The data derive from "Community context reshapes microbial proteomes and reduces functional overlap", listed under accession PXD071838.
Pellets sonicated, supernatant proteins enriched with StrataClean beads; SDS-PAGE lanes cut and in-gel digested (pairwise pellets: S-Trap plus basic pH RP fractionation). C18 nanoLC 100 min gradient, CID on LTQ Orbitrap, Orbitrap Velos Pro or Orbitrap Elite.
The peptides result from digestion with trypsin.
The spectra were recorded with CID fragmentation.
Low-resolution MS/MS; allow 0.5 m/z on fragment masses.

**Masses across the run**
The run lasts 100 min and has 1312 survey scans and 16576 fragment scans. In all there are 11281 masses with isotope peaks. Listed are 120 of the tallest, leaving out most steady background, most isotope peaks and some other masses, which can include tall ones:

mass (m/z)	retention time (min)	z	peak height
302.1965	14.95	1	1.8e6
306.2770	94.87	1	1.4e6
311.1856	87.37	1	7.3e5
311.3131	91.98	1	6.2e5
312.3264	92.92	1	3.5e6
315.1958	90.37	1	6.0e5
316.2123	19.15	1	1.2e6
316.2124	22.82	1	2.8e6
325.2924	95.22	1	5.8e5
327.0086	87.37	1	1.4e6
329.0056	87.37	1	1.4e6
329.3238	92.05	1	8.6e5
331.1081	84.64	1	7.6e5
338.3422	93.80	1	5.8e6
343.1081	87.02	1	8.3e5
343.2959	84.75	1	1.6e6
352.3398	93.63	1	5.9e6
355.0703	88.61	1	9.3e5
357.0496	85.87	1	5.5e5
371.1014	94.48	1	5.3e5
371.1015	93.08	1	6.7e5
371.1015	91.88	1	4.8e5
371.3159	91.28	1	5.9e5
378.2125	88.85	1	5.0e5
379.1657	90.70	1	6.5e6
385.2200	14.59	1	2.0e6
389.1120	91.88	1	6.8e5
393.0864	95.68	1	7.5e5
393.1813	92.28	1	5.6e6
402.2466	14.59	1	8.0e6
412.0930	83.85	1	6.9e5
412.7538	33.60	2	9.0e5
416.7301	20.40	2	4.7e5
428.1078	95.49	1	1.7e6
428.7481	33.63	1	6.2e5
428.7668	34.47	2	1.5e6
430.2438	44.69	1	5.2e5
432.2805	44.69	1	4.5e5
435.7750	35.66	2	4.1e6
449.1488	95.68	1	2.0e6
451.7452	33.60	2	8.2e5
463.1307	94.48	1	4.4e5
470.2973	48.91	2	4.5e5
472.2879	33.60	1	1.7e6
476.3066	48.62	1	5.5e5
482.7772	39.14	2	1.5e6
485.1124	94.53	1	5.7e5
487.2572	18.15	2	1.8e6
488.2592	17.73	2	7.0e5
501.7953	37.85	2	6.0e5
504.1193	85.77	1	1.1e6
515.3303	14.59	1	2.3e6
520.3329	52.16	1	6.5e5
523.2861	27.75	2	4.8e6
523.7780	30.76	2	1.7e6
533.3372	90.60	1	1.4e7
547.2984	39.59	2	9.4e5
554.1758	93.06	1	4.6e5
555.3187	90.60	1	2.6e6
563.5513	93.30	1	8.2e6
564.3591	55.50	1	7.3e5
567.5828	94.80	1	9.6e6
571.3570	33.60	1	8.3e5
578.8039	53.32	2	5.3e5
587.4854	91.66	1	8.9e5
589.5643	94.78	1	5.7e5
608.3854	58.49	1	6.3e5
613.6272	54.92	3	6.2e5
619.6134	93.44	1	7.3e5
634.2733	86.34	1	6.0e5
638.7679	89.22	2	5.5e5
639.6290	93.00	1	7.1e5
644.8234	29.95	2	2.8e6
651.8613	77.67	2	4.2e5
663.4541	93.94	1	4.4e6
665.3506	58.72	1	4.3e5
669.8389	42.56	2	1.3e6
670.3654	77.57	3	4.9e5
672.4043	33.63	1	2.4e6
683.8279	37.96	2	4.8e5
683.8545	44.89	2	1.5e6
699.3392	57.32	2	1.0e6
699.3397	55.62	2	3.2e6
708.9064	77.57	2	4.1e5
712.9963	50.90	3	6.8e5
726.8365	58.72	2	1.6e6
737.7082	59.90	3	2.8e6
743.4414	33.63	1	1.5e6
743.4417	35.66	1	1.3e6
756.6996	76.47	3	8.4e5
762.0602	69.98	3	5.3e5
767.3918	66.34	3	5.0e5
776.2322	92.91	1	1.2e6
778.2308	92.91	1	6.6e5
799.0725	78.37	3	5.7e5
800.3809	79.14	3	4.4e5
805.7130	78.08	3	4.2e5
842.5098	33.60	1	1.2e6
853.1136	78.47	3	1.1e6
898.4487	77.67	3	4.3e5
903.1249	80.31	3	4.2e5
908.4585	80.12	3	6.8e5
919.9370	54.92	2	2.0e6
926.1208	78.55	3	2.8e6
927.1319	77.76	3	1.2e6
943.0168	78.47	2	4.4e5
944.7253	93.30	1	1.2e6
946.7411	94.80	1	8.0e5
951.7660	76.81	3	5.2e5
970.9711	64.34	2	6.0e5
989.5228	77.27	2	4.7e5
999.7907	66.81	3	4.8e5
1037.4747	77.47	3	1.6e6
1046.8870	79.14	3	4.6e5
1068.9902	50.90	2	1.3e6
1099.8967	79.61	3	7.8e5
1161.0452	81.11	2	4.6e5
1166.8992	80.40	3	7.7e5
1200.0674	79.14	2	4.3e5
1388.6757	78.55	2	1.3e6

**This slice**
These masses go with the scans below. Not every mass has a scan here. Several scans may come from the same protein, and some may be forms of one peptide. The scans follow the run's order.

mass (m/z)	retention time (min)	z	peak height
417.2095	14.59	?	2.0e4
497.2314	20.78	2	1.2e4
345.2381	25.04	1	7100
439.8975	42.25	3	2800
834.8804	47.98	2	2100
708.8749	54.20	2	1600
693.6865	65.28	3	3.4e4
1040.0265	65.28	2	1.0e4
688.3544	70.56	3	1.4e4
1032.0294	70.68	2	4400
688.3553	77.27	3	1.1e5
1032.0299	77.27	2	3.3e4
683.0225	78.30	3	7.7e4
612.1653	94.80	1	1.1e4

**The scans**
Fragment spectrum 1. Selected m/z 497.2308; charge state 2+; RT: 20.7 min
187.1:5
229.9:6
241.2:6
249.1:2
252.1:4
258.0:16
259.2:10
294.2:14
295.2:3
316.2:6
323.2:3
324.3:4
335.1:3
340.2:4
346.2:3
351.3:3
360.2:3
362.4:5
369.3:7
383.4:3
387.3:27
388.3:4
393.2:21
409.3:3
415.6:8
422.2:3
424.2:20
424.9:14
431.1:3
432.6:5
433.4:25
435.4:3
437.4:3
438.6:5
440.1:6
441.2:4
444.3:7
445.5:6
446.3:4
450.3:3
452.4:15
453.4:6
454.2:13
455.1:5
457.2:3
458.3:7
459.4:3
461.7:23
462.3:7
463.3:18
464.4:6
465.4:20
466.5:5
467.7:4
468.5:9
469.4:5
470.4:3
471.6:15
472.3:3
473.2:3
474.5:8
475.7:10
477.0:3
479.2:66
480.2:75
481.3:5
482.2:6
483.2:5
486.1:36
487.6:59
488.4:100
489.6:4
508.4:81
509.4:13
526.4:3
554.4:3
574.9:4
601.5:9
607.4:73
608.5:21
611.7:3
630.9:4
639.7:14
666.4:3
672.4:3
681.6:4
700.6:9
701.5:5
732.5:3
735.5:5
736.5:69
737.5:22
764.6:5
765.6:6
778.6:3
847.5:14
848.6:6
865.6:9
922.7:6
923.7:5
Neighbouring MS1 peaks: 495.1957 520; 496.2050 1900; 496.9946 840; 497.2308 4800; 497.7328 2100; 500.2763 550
Interpretation: AGEEVDVM(+15.99)K
ID confidence: 0.99
Other candidates: none found
Assignments: {"b3+": 258.0, "y2+": 294.2, "b4+": 387.3, "b4+ iso1": 388.3, "y3+": 393.2, "y7++": 433.4, "b5+": 486.1, "precursor-H2O++": 488.4, "y4+": 508.4, "y4+ iso1": 509.4, "b6+": 601.5, "y5+": 607.4, "y5+ iso1": 608.5, "b7+": 700.6, "b7+ iso1": 701.5, "y6+": 736.5, "y6+ iso1": 737.5, "b8+": 847.5, "b8+ iso1": 848.6, "y7+": 865.6}

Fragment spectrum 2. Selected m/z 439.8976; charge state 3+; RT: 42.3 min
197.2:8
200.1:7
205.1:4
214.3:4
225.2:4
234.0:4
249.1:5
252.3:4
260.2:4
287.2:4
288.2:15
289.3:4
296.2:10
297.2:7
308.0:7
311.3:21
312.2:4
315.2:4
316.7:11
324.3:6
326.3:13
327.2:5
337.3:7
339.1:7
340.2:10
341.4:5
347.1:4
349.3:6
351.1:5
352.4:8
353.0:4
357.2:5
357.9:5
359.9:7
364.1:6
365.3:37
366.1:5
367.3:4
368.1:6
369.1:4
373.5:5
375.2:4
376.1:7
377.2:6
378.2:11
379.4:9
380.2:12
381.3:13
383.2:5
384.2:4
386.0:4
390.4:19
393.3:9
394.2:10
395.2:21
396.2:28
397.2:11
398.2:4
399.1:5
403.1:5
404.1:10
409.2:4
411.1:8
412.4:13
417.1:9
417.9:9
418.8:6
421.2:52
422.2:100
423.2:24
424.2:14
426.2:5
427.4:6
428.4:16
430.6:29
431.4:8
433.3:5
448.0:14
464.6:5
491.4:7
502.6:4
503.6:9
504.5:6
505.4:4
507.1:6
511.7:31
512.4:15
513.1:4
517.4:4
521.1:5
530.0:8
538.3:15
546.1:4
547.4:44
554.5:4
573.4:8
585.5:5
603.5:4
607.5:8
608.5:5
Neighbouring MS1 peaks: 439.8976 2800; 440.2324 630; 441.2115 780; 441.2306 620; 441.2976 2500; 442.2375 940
Interpretation: none found

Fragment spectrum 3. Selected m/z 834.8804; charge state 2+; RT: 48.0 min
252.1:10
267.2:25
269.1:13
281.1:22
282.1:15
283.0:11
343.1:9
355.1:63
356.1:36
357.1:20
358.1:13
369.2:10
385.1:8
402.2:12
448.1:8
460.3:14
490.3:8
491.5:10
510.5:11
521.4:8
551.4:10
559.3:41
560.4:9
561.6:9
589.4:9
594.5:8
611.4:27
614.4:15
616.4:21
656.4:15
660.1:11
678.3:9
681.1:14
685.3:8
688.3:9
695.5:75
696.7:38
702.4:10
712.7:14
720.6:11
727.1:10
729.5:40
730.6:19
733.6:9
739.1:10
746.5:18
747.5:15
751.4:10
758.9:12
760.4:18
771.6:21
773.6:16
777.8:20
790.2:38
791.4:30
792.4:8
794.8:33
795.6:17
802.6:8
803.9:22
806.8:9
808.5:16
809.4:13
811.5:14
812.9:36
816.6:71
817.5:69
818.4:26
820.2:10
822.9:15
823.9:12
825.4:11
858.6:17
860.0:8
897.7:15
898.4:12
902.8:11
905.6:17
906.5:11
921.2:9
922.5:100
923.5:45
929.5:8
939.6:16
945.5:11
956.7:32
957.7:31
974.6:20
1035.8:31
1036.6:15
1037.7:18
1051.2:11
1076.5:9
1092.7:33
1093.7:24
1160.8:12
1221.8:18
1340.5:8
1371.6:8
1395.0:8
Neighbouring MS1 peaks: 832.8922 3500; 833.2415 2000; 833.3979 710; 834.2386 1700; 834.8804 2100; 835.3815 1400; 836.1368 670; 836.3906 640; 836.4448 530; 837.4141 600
Interpretation: EFGNEGINITDM(+15.99)ANK
ID confidence: 0.99
Other candidates: none found
Assignments: {"b4+": 448.1, "b5-H2O+": 559.3, "y5+": 594.5, "y11++": 611.4, "b6-H2O+": 616.4, "y6-NH3+": 678.3, "y6+": 695.5, "y6+ iso1": 696.7, "b7-H2O+": 729.5, "b7-H2O+ iso1": 730.6, "y7+": 808.5, "y8+": 922.5, "y8+ iso1": 923.5, "b9+": 974.6, "y9+": 1035.8, "y9+ iso1": 1036.6, "y10+": 1092.7, "y10+ iso1": 1093.7, "y11+": 1221.8}

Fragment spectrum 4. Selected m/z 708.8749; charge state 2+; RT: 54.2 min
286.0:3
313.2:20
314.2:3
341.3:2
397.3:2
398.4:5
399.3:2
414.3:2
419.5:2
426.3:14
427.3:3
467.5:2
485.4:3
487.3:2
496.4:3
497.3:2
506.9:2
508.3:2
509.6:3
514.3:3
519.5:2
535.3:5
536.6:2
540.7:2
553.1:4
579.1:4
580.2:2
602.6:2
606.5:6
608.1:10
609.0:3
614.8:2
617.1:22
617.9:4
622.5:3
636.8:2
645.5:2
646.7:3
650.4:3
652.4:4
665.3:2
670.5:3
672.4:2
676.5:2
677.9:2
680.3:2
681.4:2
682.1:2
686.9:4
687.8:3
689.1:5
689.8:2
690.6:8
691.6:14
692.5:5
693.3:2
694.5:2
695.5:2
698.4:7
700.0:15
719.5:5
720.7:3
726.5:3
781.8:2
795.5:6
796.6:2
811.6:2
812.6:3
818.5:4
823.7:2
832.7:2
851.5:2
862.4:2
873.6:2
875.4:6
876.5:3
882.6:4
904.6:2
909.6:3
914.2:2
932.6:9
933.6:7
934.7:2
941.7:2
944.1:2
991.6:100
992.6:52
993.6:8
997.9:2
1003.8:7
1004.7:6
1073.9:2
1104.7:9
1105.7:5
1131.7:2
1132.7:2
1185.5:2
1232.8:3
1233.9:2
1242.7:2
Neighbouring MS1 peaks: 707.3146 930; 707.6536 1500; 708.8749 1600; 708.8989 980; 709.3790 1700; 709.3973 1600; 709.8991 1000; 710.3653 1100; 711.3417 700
Interpretation: AITGAAGGVLADSWK
ID confidence: 0.99
Other candidates: none found
Assignments: {"b5+": 414.3, "b6-H2O+": 467.5, "b6+": 485.4, "y4+": 535.3, "y5+": 606.5, "y13-H2O++": 608.1, "y13++": 617.1, "b9+": 698.4, "precursor-H2O++": 700.0, "y6+": 719.5, "y6+ iso1": 720.7, "b10+": 811.6, "y7+": 818.5, "b11+": 882.6, "y9+": 932.6, "y9+ iso1": 933.6, "y13+": 1232.8, "y13+ iso1": 1233.9}

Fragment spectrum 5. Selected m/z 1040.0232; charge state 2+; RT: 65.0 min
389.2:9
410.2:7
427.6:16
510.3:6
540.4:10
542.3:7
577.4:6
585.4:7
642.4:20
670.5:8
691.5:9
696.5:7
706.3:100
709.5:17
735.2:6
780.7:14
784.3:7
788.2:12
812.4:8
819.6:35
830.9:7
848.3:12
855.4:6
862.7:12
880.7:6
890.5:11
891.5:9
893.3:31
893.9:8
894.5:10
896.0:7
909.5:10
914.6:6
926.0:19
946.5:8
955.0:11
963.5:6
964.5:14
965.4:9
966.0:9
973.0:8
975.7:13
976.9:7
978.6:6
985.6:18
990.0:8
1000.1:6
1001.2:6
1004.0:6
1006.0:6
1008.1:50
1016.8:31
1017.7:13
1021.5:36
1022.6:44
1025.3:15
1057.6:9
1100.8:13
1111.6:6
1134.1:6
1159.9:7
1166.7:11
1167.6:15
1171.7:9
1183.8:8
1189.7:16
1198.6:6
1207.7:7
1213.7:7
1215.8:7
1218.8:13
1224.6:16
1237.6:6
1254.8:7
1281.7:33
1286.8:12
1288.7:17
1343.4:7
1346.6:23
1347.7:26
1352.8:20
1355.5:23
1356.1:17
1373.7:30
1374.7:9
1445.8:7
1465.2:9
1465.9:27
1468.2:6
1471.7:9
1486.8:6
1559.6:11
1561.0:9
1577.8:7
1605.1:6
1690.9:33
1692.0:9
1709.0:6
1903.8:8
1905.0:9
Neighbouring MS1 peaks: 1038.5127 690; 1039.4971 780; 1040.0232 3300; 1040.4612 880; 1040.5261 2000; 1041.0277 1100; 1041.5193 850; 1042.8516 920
Interpretation: ATTIAGVIADEM(+15.99)AIGM(+15.99)INQK
ID confidence: 0.99
Other candidates: none found
Assignments: {"y3+": 389.2, "y6+": 706.3, "b8-H2O+": 709.5, "b9-H2O+": 780.7, "y7+": 819.6, "y8+": 890.5, "y10+": 1166.7, "b12-H2O+": 1171.7, "b12+": 1189.7, "y11+": 1281.7, "y12+": 1352.8, "b14+": 1373.7, "b14+ iso1": 1374.7, "y13+": 1465.9, "b16+": 1577.8, "b17+": 1690.9, "b17+ iso1": 1692.0}

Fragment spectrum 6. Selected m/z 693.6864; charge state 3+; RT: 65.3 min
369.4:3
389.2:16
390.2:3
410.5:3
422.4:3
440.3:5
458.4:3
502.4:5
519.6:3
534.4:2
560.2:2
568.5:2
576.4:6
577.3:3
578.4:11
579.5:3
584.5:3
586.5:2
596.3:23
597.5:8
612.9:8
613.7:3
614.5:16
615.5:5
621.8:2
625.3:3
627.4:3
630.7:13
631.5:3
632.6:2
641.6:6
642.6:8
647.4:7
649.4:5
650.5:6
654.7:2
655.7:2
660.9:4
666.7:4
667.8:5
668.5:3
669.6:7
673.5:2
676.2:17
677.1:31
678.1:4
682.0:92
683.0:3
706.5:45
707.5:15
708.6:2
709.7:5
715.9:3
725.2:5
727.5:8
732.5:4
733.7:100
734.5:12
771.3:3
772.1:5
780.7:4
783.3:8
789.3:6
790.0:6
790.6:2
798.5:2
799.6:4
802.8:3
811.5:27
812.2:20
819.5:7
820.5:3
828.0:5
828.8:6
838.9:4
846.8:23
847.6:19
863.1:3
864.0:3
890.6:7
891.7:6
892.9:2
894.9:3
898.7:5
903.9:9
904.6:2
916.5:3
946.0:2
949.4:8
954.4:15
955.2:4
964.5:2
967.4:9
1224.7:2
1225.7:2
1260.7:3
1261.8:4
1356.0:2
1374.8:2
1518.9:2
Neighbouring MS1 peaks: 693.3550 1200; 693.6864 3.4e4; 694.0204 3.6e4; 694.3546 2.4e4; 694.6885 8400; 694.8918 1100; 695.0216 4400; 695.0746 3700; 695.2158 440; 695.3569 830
The same neutral mass as scan 5, in a different charge state and at about the same time. Shared peaks include scan 5's y3+, y6+, y7+ and y8+.
Interpretation: ATTIAGVIADEM(+15.99)AIGM(+15.99)INQK
ID confidence: 0.99
Other candidates: none found
Assignments: {"y3+": 389.2, "y3+ iso1": 390.2, "b5-H2O+": 440.3, "b5+": 458.4, "y4+": 502.4, "b7-H2O+": 596.3, "b7-H2O+ iso1": 597.5, "b7+": 614.5, "b7+ iso1": 615.5, "b13++": 630.7, "y5+": 649.4, "y12++": 677.1, "y6+": 706.5, "y6+ iso1": 707.5, "b8+": 727.5, "y13++": 733.7, "y14++": 783.3, "b9+": 798.5, "y15++": 811.5, "y7+": 819.5, "y7+ iso1": 820.5, "y16++": 846.8, "y8+": 890.6, "y17++": 903.9, "y18++": 954.4, "b19++": 967.4, "b13+": 1260.7}

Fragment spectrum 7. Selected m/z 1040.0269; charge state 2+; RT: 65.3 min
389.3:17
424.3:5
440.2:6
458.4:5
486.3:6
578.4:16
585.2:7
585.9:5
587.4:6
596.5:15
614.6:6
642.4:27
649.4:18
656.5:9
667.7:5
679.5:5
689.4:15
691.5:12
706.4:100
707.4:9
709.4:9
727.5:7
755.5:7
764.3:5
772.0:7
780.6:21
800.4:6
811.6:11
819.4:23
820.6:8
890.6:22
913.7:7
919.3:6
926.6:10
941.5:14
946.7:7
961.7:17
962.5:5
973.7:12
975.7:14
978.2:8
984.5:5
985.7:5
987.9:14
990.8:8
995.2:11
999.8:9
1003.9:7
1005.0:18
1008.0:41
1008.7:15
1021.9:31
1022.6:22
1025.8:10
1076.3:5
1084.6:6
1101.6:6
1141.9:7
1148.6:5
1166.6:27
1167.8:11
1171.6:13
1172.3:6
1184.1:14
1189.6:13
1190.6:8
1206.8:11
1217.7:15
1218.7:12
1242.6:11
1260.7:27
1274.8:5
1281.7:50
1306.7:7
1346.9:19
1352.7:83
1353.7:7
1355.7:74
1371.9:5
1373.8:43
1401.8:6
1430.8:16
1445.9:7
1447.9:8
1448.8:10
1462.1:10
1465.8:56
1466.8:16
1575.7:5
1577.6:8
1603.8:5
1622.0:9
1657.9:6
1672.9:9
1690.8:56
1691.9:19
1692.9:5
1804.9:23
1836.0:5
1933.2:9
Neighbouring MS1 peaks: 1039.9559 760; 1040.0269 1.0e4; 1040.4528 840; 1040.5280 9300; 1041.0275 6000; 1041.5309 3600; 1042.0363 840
Same neutral mass as scan 6, at another charge and at about the same time. Shared peaks include scan 6's b8+, b13+, y3+, y5+, y6+, y7+, y8+ and y15++.
Interpretation: ATTIAGVIADEM(+15.99)AIGM(+15.99)INQK
ID confidence: 0.99
Other candidates: none found
Assignments: {"y3+": 389.3, "b5-H2O+": 440.2, "b5+": 458.4, "b7-H2O+": 596.5, "y5+": 649.4, "y6-NH3+": 689.4, "y6+": 706.4, "y6+ iso1": 707.4, "b8-H2O+": 709.4, "b8+": 727.5, "b9-H2O+": 780.6, "y15++": 811.6, "y7+": 819.4, "y7+ iso1": 820.6, "y8+": 890.6, "b10+": 913.7, "y10-H2O+": 1148.6, "y10+": 1166.6, "b12-H2O+": 1171.6, "b12+": 1189.6, "b12+ iso1": 1190.6, "b13-H2O+": 1242.6, "b13+": 1260.7, "y11+": 1281.7, "y12+": 1352.7, "y12+ iso1": 1353.7, "b14-H2O+": 1355.7, "b14+": 1373.8, "b15+": 1430.8, "y13-H2O+": 1447.9, "y13+": 1465.8, "y13+ iso1": 1466.8, "y15-H2O+": 1603.8, "y15+": 1622.0, "b17-H2O+": 1672.9, "b17+": 1690.8, "b17+ iso1": 1691.9, "b18+": 1804.9}

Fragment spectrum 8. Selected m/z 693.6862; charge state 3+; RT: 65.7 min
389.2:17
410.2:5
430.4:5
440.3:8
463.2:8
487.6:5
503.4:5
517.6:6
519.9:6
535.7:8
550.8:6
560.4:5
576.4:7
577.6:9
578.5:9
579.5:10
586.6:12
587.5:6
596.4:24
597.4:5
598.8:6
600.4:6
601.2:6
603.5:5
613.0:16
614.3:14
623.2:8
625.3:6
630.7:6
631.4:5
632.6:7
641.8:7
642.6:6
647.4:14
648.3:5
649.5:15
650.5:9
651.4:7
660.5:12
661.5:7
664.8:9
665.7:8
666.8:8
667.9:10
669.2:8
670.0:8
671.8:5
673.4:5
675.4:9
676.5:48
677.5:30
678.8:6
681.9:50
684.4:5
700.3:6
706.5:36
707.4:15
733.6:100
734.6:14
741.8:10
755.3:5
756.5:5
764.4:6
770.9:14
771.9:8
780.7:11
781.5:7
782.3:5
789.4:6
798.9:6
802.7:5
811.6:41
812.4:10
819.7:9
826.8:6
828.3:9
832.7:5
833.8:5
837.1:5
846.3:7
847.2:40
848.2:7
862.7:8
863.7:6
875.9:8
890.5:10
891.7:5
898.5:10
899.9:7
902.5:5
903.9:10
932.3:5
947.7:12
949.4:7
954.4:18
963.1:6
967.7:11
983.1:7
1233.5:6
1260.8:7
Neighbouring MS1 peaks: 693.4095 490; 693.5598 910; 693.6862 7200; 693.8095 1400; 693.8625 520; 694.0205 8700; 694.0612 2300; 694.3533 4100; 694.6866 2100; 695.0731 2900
The same precursor as scan 6 and at about the same time. Recurring here: that scan's y6+, y7+, y8+, y13++, y15++, y16++, y17++ and y18++.
Interpretation: ATTIAGVIADEM(+15.99)AIGM(+15.99)INQK
ID confidence: 0.99
Other candidates: none found
Assignments: {"y3+": 389.2, "b5-H2O+": 440.3, "b7-H2O+": 596.4, "b7-H2O+ iso1": 597.4, "y5+": 649.5, "y5+ iso1": 650.5, "y12++": 676.5, "y6+": 706.5, "y6+ iso1": 707.4, "y13++": 733.6, "y15++": 811.6, "y7+": 819.7, "y16++": 847.2, "y8+": 890.5, "y8+ iso1": 891.7, "y17++": 903.9, "y18++": 954.4}

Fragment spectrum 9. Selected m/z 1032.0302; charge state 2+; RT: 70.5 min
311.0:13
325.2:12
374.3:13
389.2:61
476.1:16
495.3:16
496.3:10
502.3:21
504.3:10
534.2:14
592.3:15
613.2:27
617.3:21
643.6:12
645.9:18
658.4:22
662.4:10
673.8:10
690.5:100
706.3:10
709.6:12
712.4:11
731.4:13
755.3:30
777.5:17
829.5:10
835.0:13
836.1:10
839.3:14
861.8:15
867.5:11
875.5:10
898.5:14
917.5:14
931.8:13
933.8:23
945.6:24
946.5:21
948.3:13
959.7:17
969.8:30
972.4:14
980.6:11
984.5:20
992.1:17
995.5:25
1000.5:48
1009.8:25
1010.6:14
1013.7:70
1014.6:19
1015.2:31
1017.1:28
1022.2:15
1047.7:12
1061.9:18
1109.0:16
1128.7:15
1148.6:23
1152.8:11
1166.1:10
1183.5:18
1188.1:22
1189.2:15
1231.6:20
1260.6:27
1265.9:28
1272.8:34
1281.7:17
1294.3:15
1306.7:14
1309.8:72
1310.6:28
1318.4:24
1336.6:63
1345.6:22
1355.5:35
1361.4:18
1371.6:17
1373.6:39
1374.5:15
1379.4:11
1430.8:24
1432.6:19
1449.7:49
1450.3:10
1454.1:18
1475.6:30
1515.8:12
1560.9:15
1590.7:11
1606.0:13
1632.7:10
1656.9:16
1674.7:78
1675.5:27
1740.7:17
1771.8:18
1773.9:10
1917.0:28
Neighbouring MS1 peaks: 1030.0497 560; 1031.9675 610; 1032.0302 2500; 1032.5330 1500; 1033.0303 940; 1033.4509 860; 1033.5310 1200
Against scan 5, this peptide measures about 15.99 Da lighter. The peaks in common include scan 5's b14+ and y3+. Moved by the same mass: that scan's b17+ to 1674.7, y6+ to 690.5, y12+ to 1336.6, y13+ to 1449.7.
Interpretation: ATTIAGVIADEM(+15.99)AIGMINQK
ID confidence: 0.99
Other candidates: none found
Assignments: {"y3+": 389.2, "y4+": 502.3, "y6+": 690.5, "b13+": 1260.6, "y12+": 1336.6, "b14+": 1373.6, "b14+ iso1": 1374.5, "b15+": 1430.8, "y13+": 1449.7, "y15+": 1606.0, "b17-H2O+": 1656.9, "b17+": 1674.7, "b19+": 1917.0}

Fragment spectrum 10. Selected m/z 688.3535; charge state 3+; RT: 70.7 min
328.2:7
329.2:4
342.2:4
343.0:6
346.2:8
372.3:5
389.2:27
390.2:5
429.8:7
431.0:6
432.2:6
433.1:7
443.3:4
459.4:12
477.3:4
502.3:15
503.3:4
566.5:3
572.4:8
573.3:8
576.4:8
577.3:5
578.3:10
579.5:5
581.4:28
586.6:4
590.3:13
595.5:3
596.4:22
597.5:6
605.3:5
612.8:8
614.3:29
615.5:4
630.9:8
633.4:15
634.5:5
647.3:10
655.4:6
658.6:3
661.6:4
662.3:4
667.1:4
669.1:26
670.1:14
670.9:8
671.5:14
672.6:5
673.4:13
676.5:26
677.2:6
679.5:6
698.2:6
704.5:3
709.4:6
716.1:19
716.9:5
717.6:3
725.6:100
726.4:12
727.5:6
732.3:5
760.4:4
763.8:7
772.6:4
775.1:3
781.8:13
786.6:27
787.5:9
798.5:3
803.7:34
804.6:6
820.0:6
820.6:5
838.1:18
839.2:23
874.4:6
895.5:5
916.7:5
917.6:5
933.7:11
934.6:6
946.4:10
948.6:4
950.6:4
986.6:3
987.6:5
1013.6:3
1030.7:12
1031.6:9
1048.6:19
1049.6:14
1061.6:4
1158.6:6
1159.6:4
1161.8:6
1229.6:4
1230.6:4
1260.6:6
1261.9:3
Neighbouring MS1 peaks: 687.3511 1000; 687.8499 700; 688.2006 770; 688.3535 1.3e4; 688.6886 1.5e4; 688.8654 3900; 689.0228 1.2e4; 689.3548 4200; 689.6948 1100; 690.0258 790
The same neutral mass as scan 9, at another charge and at about the same time. The peaks in common include scan 9's b13+, y3+ and y4+.
Interpretation: ATTIAGVIADEM(+15.99)AIGMINQK
ID confidence: 0.99
Other candidates: none found
Assignments: {"y3+": 389.2, "y3+ iso1": 390.2, "y4+": 502.3, "y4+ iso1": 503.3, "b7-H2O+": 596.4, "b7-H2O+ iso1": 597.5, "b7+": 614.3, "b7+ iso1": 615.5, "y5+ or y11++": 633.4, "y12++": 669.1, "y6-NH3+": 673.4, "b15++": 716.1, "y13++": 725.6, "b16++": 781.8, "b9+": 798.5, "y15++ or y7+": 803.7, "b17++": 838.1, "y16++": 839.2, "y8+": 874.4, "y18++": 946.4, "b13+": 1260.6}

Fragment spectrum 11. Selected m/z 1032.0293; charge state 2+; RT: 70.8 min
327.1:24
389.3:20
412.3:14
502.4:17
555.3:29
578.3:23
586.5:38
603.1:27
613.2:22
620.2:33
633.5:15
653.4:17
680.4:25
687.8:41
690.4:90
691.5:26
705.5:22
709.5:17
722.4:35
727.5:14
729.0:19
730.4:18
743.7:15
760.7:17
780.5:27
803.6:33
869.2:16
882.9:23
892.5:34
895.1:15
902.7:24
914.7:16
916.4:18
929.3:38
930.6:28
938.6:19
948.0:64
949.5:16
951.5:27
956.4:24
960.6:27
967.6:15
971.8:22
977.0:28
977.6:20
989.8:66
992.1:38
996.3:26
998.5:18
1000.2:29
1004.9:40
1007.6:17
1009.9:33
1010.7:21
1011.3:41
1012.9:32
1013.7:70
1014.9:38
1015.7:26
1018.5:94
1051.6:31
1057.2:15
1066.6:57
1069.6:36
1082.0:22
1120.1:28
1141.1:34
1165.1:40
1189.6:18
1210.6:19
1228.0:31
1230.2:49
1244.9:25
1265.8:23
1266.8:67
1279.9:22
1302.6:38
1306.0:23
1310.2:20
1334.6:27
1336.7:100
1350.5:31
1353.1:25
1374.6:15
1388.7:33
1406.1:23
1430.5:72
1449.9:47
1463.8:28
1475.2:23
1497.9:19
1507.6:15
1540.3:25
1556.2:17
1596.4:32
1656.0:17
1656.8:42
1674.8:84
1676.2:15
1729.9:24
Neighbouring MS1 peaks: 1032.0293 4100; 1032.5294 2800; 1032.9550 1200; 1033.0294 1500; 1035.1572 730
The same precursor as scan 9 and at about the same time. Shared peaks include scan 9's b17+, y3+, y4+, y6+, y12+ and y13+.
Interpretation: ATTIAGVIADEM(+15.99)AIGMINQK
ID confidence: 0.99
Other candidates: none found
Assignments: {"y3+": 389.3, "y4+": 502.4, "y5+ or y11++": 633.5, "y6+": 690.4, "y6+ iso1": 691.5, "b8-H2O+": 709.5, "b8+": 727.5, "b9-H2O+": 780.5, "y7+": 803.6, "b12+": 1189.6, "y11+": 1265.8, "y12+": 1336.7, "y13+": 1449.9, "b17-H2O+": 1656.8, "b17+": 1674.8}

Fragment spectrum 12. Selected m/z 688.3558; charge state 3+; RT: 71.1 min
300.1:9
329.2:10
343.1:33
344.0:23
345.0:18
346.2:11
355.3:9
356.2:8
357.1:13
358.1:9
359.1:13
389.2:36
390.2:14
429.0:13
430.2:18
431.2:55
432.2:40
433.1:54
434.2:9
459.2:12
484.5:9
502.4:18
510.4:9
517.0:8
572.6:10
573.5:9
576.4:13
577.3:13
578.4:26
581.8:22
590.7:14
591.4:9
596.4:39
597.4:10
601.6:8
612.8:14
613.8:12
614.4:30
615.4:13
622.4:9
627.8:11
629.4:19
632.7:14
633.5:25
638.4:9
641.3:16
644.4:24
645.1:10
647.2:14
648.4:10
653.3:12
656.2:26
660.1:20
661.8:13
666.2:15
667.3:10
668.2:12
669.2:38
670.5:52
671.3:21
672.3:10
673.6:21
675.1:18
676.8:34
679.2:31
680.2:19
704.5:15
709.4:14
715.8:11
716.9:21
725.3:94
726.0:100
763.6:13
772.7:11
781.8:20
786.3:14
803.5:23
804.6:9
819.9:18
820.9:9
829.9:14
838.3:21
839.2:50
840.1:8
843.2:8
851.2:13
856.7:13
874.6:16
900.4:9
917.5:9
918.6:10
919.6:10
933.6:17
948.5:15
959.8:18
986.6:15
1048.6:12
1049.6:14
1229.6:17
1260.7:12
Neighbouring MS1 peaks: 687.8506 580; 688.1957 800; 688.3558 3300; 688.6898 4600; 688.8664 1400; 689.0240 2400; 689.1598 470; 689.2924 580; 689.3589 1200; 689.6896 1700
The same neutral mass as scan 9, at another charge. Recurring here: scan 9's b13+, y3+ and y4+.
Interpretation: ATTIAGVIADEM(+15.99)AIGMINQK
ID confidence: 0.90
Other candidates: none found
Assignments: {"y3+": 389.2, "y3+ iso1": 390.2, "y4+": 502.4, "b7-H2O+": 596.4, "b7-H2O+ iso1": 597.4, "b7+": 614.4, "b7+ iso1": 615.4, "y5+ or y11++": 633.5, "y12++": 669.2, "y13++": 725.3, "y7+ or y15++": 803.5, "y16++": 839.2, "y8+": 874.6, "b13+": 1260.7}

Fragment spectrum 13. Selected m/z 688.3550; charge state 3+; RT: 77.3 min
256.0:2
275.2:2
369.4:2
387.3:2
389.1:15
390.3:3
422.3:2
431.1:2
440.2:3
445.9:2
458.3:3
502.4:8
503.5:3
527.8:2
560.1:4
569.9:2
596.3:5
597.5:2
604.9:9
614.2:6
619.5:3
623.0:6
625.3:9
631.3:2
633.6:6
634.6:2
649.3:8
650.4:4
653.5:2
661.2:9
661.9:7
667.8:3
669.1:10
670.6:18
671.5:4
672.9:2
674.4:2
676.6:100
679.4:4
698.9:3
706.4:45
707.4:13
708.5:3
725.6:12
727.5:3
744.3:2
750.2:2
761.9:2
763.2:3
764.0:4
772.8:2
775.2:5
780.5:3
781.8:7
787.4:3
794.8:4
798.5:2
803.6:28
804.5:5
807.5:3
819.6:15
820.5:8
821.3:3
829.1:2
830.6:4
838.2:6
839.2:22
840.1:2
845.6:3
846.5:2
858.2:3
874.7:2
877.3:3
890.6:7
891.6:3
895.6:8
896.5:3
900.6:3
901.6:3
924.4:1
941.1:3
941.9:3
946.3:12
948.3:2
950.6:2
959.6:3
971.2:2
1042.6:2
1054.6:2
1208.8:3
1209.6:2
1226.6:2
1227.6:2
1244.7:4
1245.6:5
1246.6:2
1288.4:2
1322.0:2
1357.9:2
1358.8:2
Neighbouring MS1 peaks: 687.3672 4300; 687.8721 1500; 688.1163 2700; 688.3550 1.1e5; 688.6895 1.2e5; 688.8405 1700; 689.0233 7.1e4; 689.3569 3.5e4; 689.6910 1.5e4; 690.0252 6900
Same neutral mass as scan 11, at another charge, but 6 min later. A modification may sit on another residue here, which would move the fragments between the two sites. The peaks in common include that scan's b8+, y3+ and y4+.
Interpretation: ATTIAGVIADEMAIGM(+15.99)INQK
ID confidence: 0.99
Other candidates: none found
Assignments: {"y3+": 389.1, "y3+ iso1": 390.3, "b5+": 458.3, "y4+": 502.4, "y4+ iso1": 503.5, "b13++": 623.0, "y5+": 649.3, "y5+ iso1": 650.4, "y12++": 669.1, "b14-H2O++": 670.6, "b14++": 679.4, "y6+": 706.4, "y6+ iso1": 707.4, "y13++": 725.6, "b8+": 727.5, "b9-H2O+": 780.5, "y15++": 803.6, "y7+": 819.6, "y7+ iso1": 820.5, "y16++": 839.2, "y8+": 890.6, "y8+ iso1": 891.6, "y18++": 946.3, "b11+": 1042.6, "b13+": 1244.7}

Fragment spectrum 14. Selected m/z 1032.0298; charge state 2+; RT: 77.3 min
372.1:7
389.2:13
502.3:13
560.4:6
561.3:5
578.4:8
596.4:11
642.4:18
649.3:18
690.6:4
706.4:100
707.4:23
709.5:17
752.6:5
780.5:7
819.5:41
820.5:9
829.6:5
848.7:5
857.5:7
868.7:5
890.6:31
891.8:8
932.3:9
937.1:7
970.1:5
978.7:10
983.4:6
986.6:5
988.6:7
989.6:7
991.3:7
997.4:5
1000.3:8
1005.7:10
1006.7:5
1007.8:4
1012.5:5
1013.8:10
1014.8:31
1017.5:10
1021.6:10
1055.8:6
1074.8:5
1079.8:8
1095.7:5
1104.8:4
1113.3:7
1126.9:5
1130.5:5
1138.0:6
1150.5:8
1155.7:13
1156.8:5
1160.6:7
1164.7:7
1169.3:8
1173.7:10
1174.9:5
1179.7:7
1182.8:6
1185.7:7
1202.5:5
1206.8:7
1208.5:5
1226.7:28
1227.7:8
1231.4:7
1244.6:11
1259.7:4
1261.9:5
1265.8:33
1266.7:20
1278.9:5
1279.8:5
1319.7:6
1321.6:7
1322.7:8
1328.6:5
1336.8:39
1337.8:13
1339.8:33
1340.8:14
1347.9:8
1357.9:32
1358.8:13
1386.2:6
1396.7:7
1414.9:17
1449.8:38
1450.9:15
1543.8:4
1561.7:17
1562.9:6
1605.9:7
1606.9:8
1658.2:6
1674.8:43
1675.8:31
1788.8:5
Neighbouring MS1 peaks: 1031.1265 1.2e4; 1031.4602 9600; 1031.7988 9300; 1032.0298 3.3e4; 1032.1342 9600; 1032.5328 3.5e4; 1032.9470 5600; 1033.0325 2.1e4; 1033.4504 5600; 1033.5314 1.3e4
The same precursor as scan 9, but 7 min later. A modification may sit on another residue here, which would move the fragments between the two sites. The peaks in common include scan 9's b17+, y3+, y4+, y12+, y13+ and y15+.
Interpretation: ATTIAGVIADEMAIGM(+15.99)INQK
ID confidence: 0.99
Other candidates: none found
Assignments: {"y3+": 389.2, "y4+": 502.3, "b7-H2O+": 596.4, "y5+": 649.3, "y6+": 706.4, "y6+ iso1": 707.4, "b8-H2O+": 709.5, "b9-H2O+": 780.5, "y7+": 819.5, "y7+ iso1": 820.5, "y8+": 890.6, "y9+": 1021.6, "y10+": 1150.5, "b12-H2O+": 1155.7, "b12-H2O+ iso1": 1156.8, "b12+": 1173.7, "b13-H2O+": 1226.7, "b13-H2O+ iso1": 1227.7, "b13+": 1244.6, "y11+": 1265.8, "y11+ iso1": 1266.7, "y12-NH3+": 1319.7, "y12+": 1336.8, "y12+ iso1": 1337.8, "b14-H2O+": 1339.8, "b14-H2O+ iso1": 1340.8, "b14+": 1357.9, "b14+ iso1": 1358.8, "b15-H2O+": 1396.7, "b15+": 1414.9, "y13+": 1449.8, "y13+ iso1": 1450.9, "b16-H2O+": 1543.8, "b16+": 1561.7, "b16+ iso1": 1562.9, "y15+": 1605.9, "y15+ iso1": 1606.9, "b17+": 1674.8, "b17+ iso1": 1675.8, "b18+": 1788.8}

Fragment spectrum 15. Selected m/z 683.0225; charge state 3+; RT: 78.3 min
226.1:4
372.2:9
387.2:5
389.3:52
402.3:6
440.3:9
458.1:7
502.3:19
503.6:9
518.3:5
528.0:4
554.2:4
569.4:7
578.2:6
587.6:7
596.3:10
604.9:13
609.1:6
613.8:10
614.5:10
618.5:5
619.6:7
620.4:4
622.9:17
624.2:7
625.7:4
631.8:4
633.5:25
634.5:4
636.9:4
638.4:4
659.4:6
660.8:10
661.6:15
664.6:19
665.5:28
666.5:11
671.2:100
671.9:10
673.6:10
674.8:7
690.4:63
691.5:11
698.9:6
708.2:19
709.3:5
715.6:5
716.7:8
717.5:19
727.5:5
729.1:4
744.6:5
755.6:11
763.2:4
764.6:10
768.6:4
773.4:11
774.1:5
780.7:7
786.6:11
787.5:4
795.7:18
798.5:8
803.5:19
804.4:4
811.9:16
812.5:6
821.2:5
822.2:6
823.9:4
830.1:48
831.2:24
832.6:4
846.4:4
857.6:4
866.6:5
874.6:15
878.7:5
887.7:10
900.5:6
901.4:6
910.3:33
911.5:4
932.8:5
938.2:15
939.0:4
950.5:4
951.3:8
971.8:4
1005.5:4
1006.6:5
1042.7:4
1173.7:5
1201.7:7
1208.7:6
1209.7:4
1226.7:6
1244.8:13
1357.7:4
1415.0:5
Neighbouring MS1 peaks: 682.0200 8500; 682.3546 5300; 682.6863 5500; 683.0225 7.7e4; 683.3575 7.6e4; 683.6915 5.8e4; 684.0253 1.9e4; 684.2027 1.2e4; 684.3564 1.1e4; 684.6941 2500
Compared with scan 10, the neutral mass is about 15.99 Da lighter. Recurring here: that scan's b7+, b9+, y3+, y4+ and y8+. Moved by the same mass, divided by the ion's charge: scan 10's b13+ to 1244.8, b15++ to 708.2, b16++ to 773.4, b17++ to 830.1, y12++ to 660.8.
Interpretation: ATTIAGVIADEMAIGMINQK
ID confidence: 0.99
Other candidates: none found
Assignments: {"y3-NH3+": 372.2, "b4+": 387.2, "y3+": 389.3, "b5-H2O+": 440.3, "y4+": 502.3, "b12++": 587.6, "b7-H2O+": 596.3, "b13-H2O++": 613.8, "b7+": 614.5, "b13++": 622.9, "y5+": 633.5, "y5+ iso1": 634.5, "y12++": 660.8, "y6+": 690.4, "y6+ iso1": 691.5, "b15++": 708.2, "y13++": 717.5, "b8+": 727.5, "b16-H2O++": 764.6, "b16++": 773.4, "y15-H2O++ or y7-NH3+": 786.6, "y15++": 795.7, "b9+": 798.5, "y7+": 803.5, "y7+ iso1": 804.4, "b17++": 830.1, "y8+": 874.6, "y17++": 887.7, "y18++": 938.2, "b19++": 951.3, "y9+": 1005.5, "b11+": 1042.7, "b12+": 1173.7, "b13-H2O+": 1226.7, "b13+": 1244.8, "b14+": 1357.7}

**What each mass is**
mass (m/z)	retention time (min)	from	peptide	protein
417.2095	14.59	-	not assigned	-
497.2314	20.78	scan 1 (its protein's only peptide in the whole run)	AGEEVDVM(+15.99)K	rnfD (rests on one peptide)
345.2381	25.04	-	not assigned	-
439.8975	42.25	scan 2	not assigned	-
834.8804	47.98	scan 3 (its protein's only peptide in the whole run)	EFGNEGINITDM(+15.99)ANK	D-3-phosphoglycerate dehydrogenase (A0A1M5SUT6) (rests on one peptide)
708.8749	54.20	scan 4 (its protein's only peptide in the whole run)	AITGAAGGVLADSWK	Membrane protease subunit, stomatin/prohibitin family, contains C-terminal Zn-ribbon domain (A0A1M5ST47) (rests on one peptide)
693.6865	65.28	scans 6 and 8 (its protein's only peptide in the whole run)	ATTIAGVIADEM(+15.99)AIGM(+15.99)INQK	UPF0210 protein SAMN02745229_00422 (A0A1M5SWC4) (rests on one peptide)
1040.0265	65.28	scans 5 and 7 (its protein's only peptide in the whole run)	ATTIAGVIADEM(+15.99)AIGM(+15.99)INQK	UPF0210 protein SAMN02745229_00422 (A0A1M5SWC4) (rests on one peptide)
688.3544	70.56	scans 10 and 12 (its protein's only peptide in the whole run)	ATTIAGVIADEM(+15.99)AIGMINQK	UPF0210 protein SAMN02745229_00422 (A0A1M5SWC4) (rests on one peptide)
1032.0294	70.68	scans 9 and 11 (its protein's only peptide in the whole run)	ATTIAGVIADEM(+15.99)AIGMINQK	UPF0210 protein SAMN02745229_00422 (A0A1M5SWC4) (rests on one peptide)
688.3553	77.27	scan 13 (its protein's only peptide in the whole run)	ATTIAGVIADEMAIGM(+15.99)INQK	UPF0210 protein SAMN02745229_00422 (A0A1M5SWC4) (rests on one peptide)
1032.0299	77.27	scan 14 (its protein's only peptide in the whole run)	ATTIAGVIADEMAIGM(+15.99)INQK	UPF0210 protein SAMN02745229_00422 (A0A1M5SWC4) (rests on one peptide)
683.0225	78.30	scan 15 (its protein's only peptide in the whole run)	ATTIAGVIADEMAIGMINQK	UPF0210 protein SAMN02745229_00422 (A0A1M5SWC4) (rests on one peptide)
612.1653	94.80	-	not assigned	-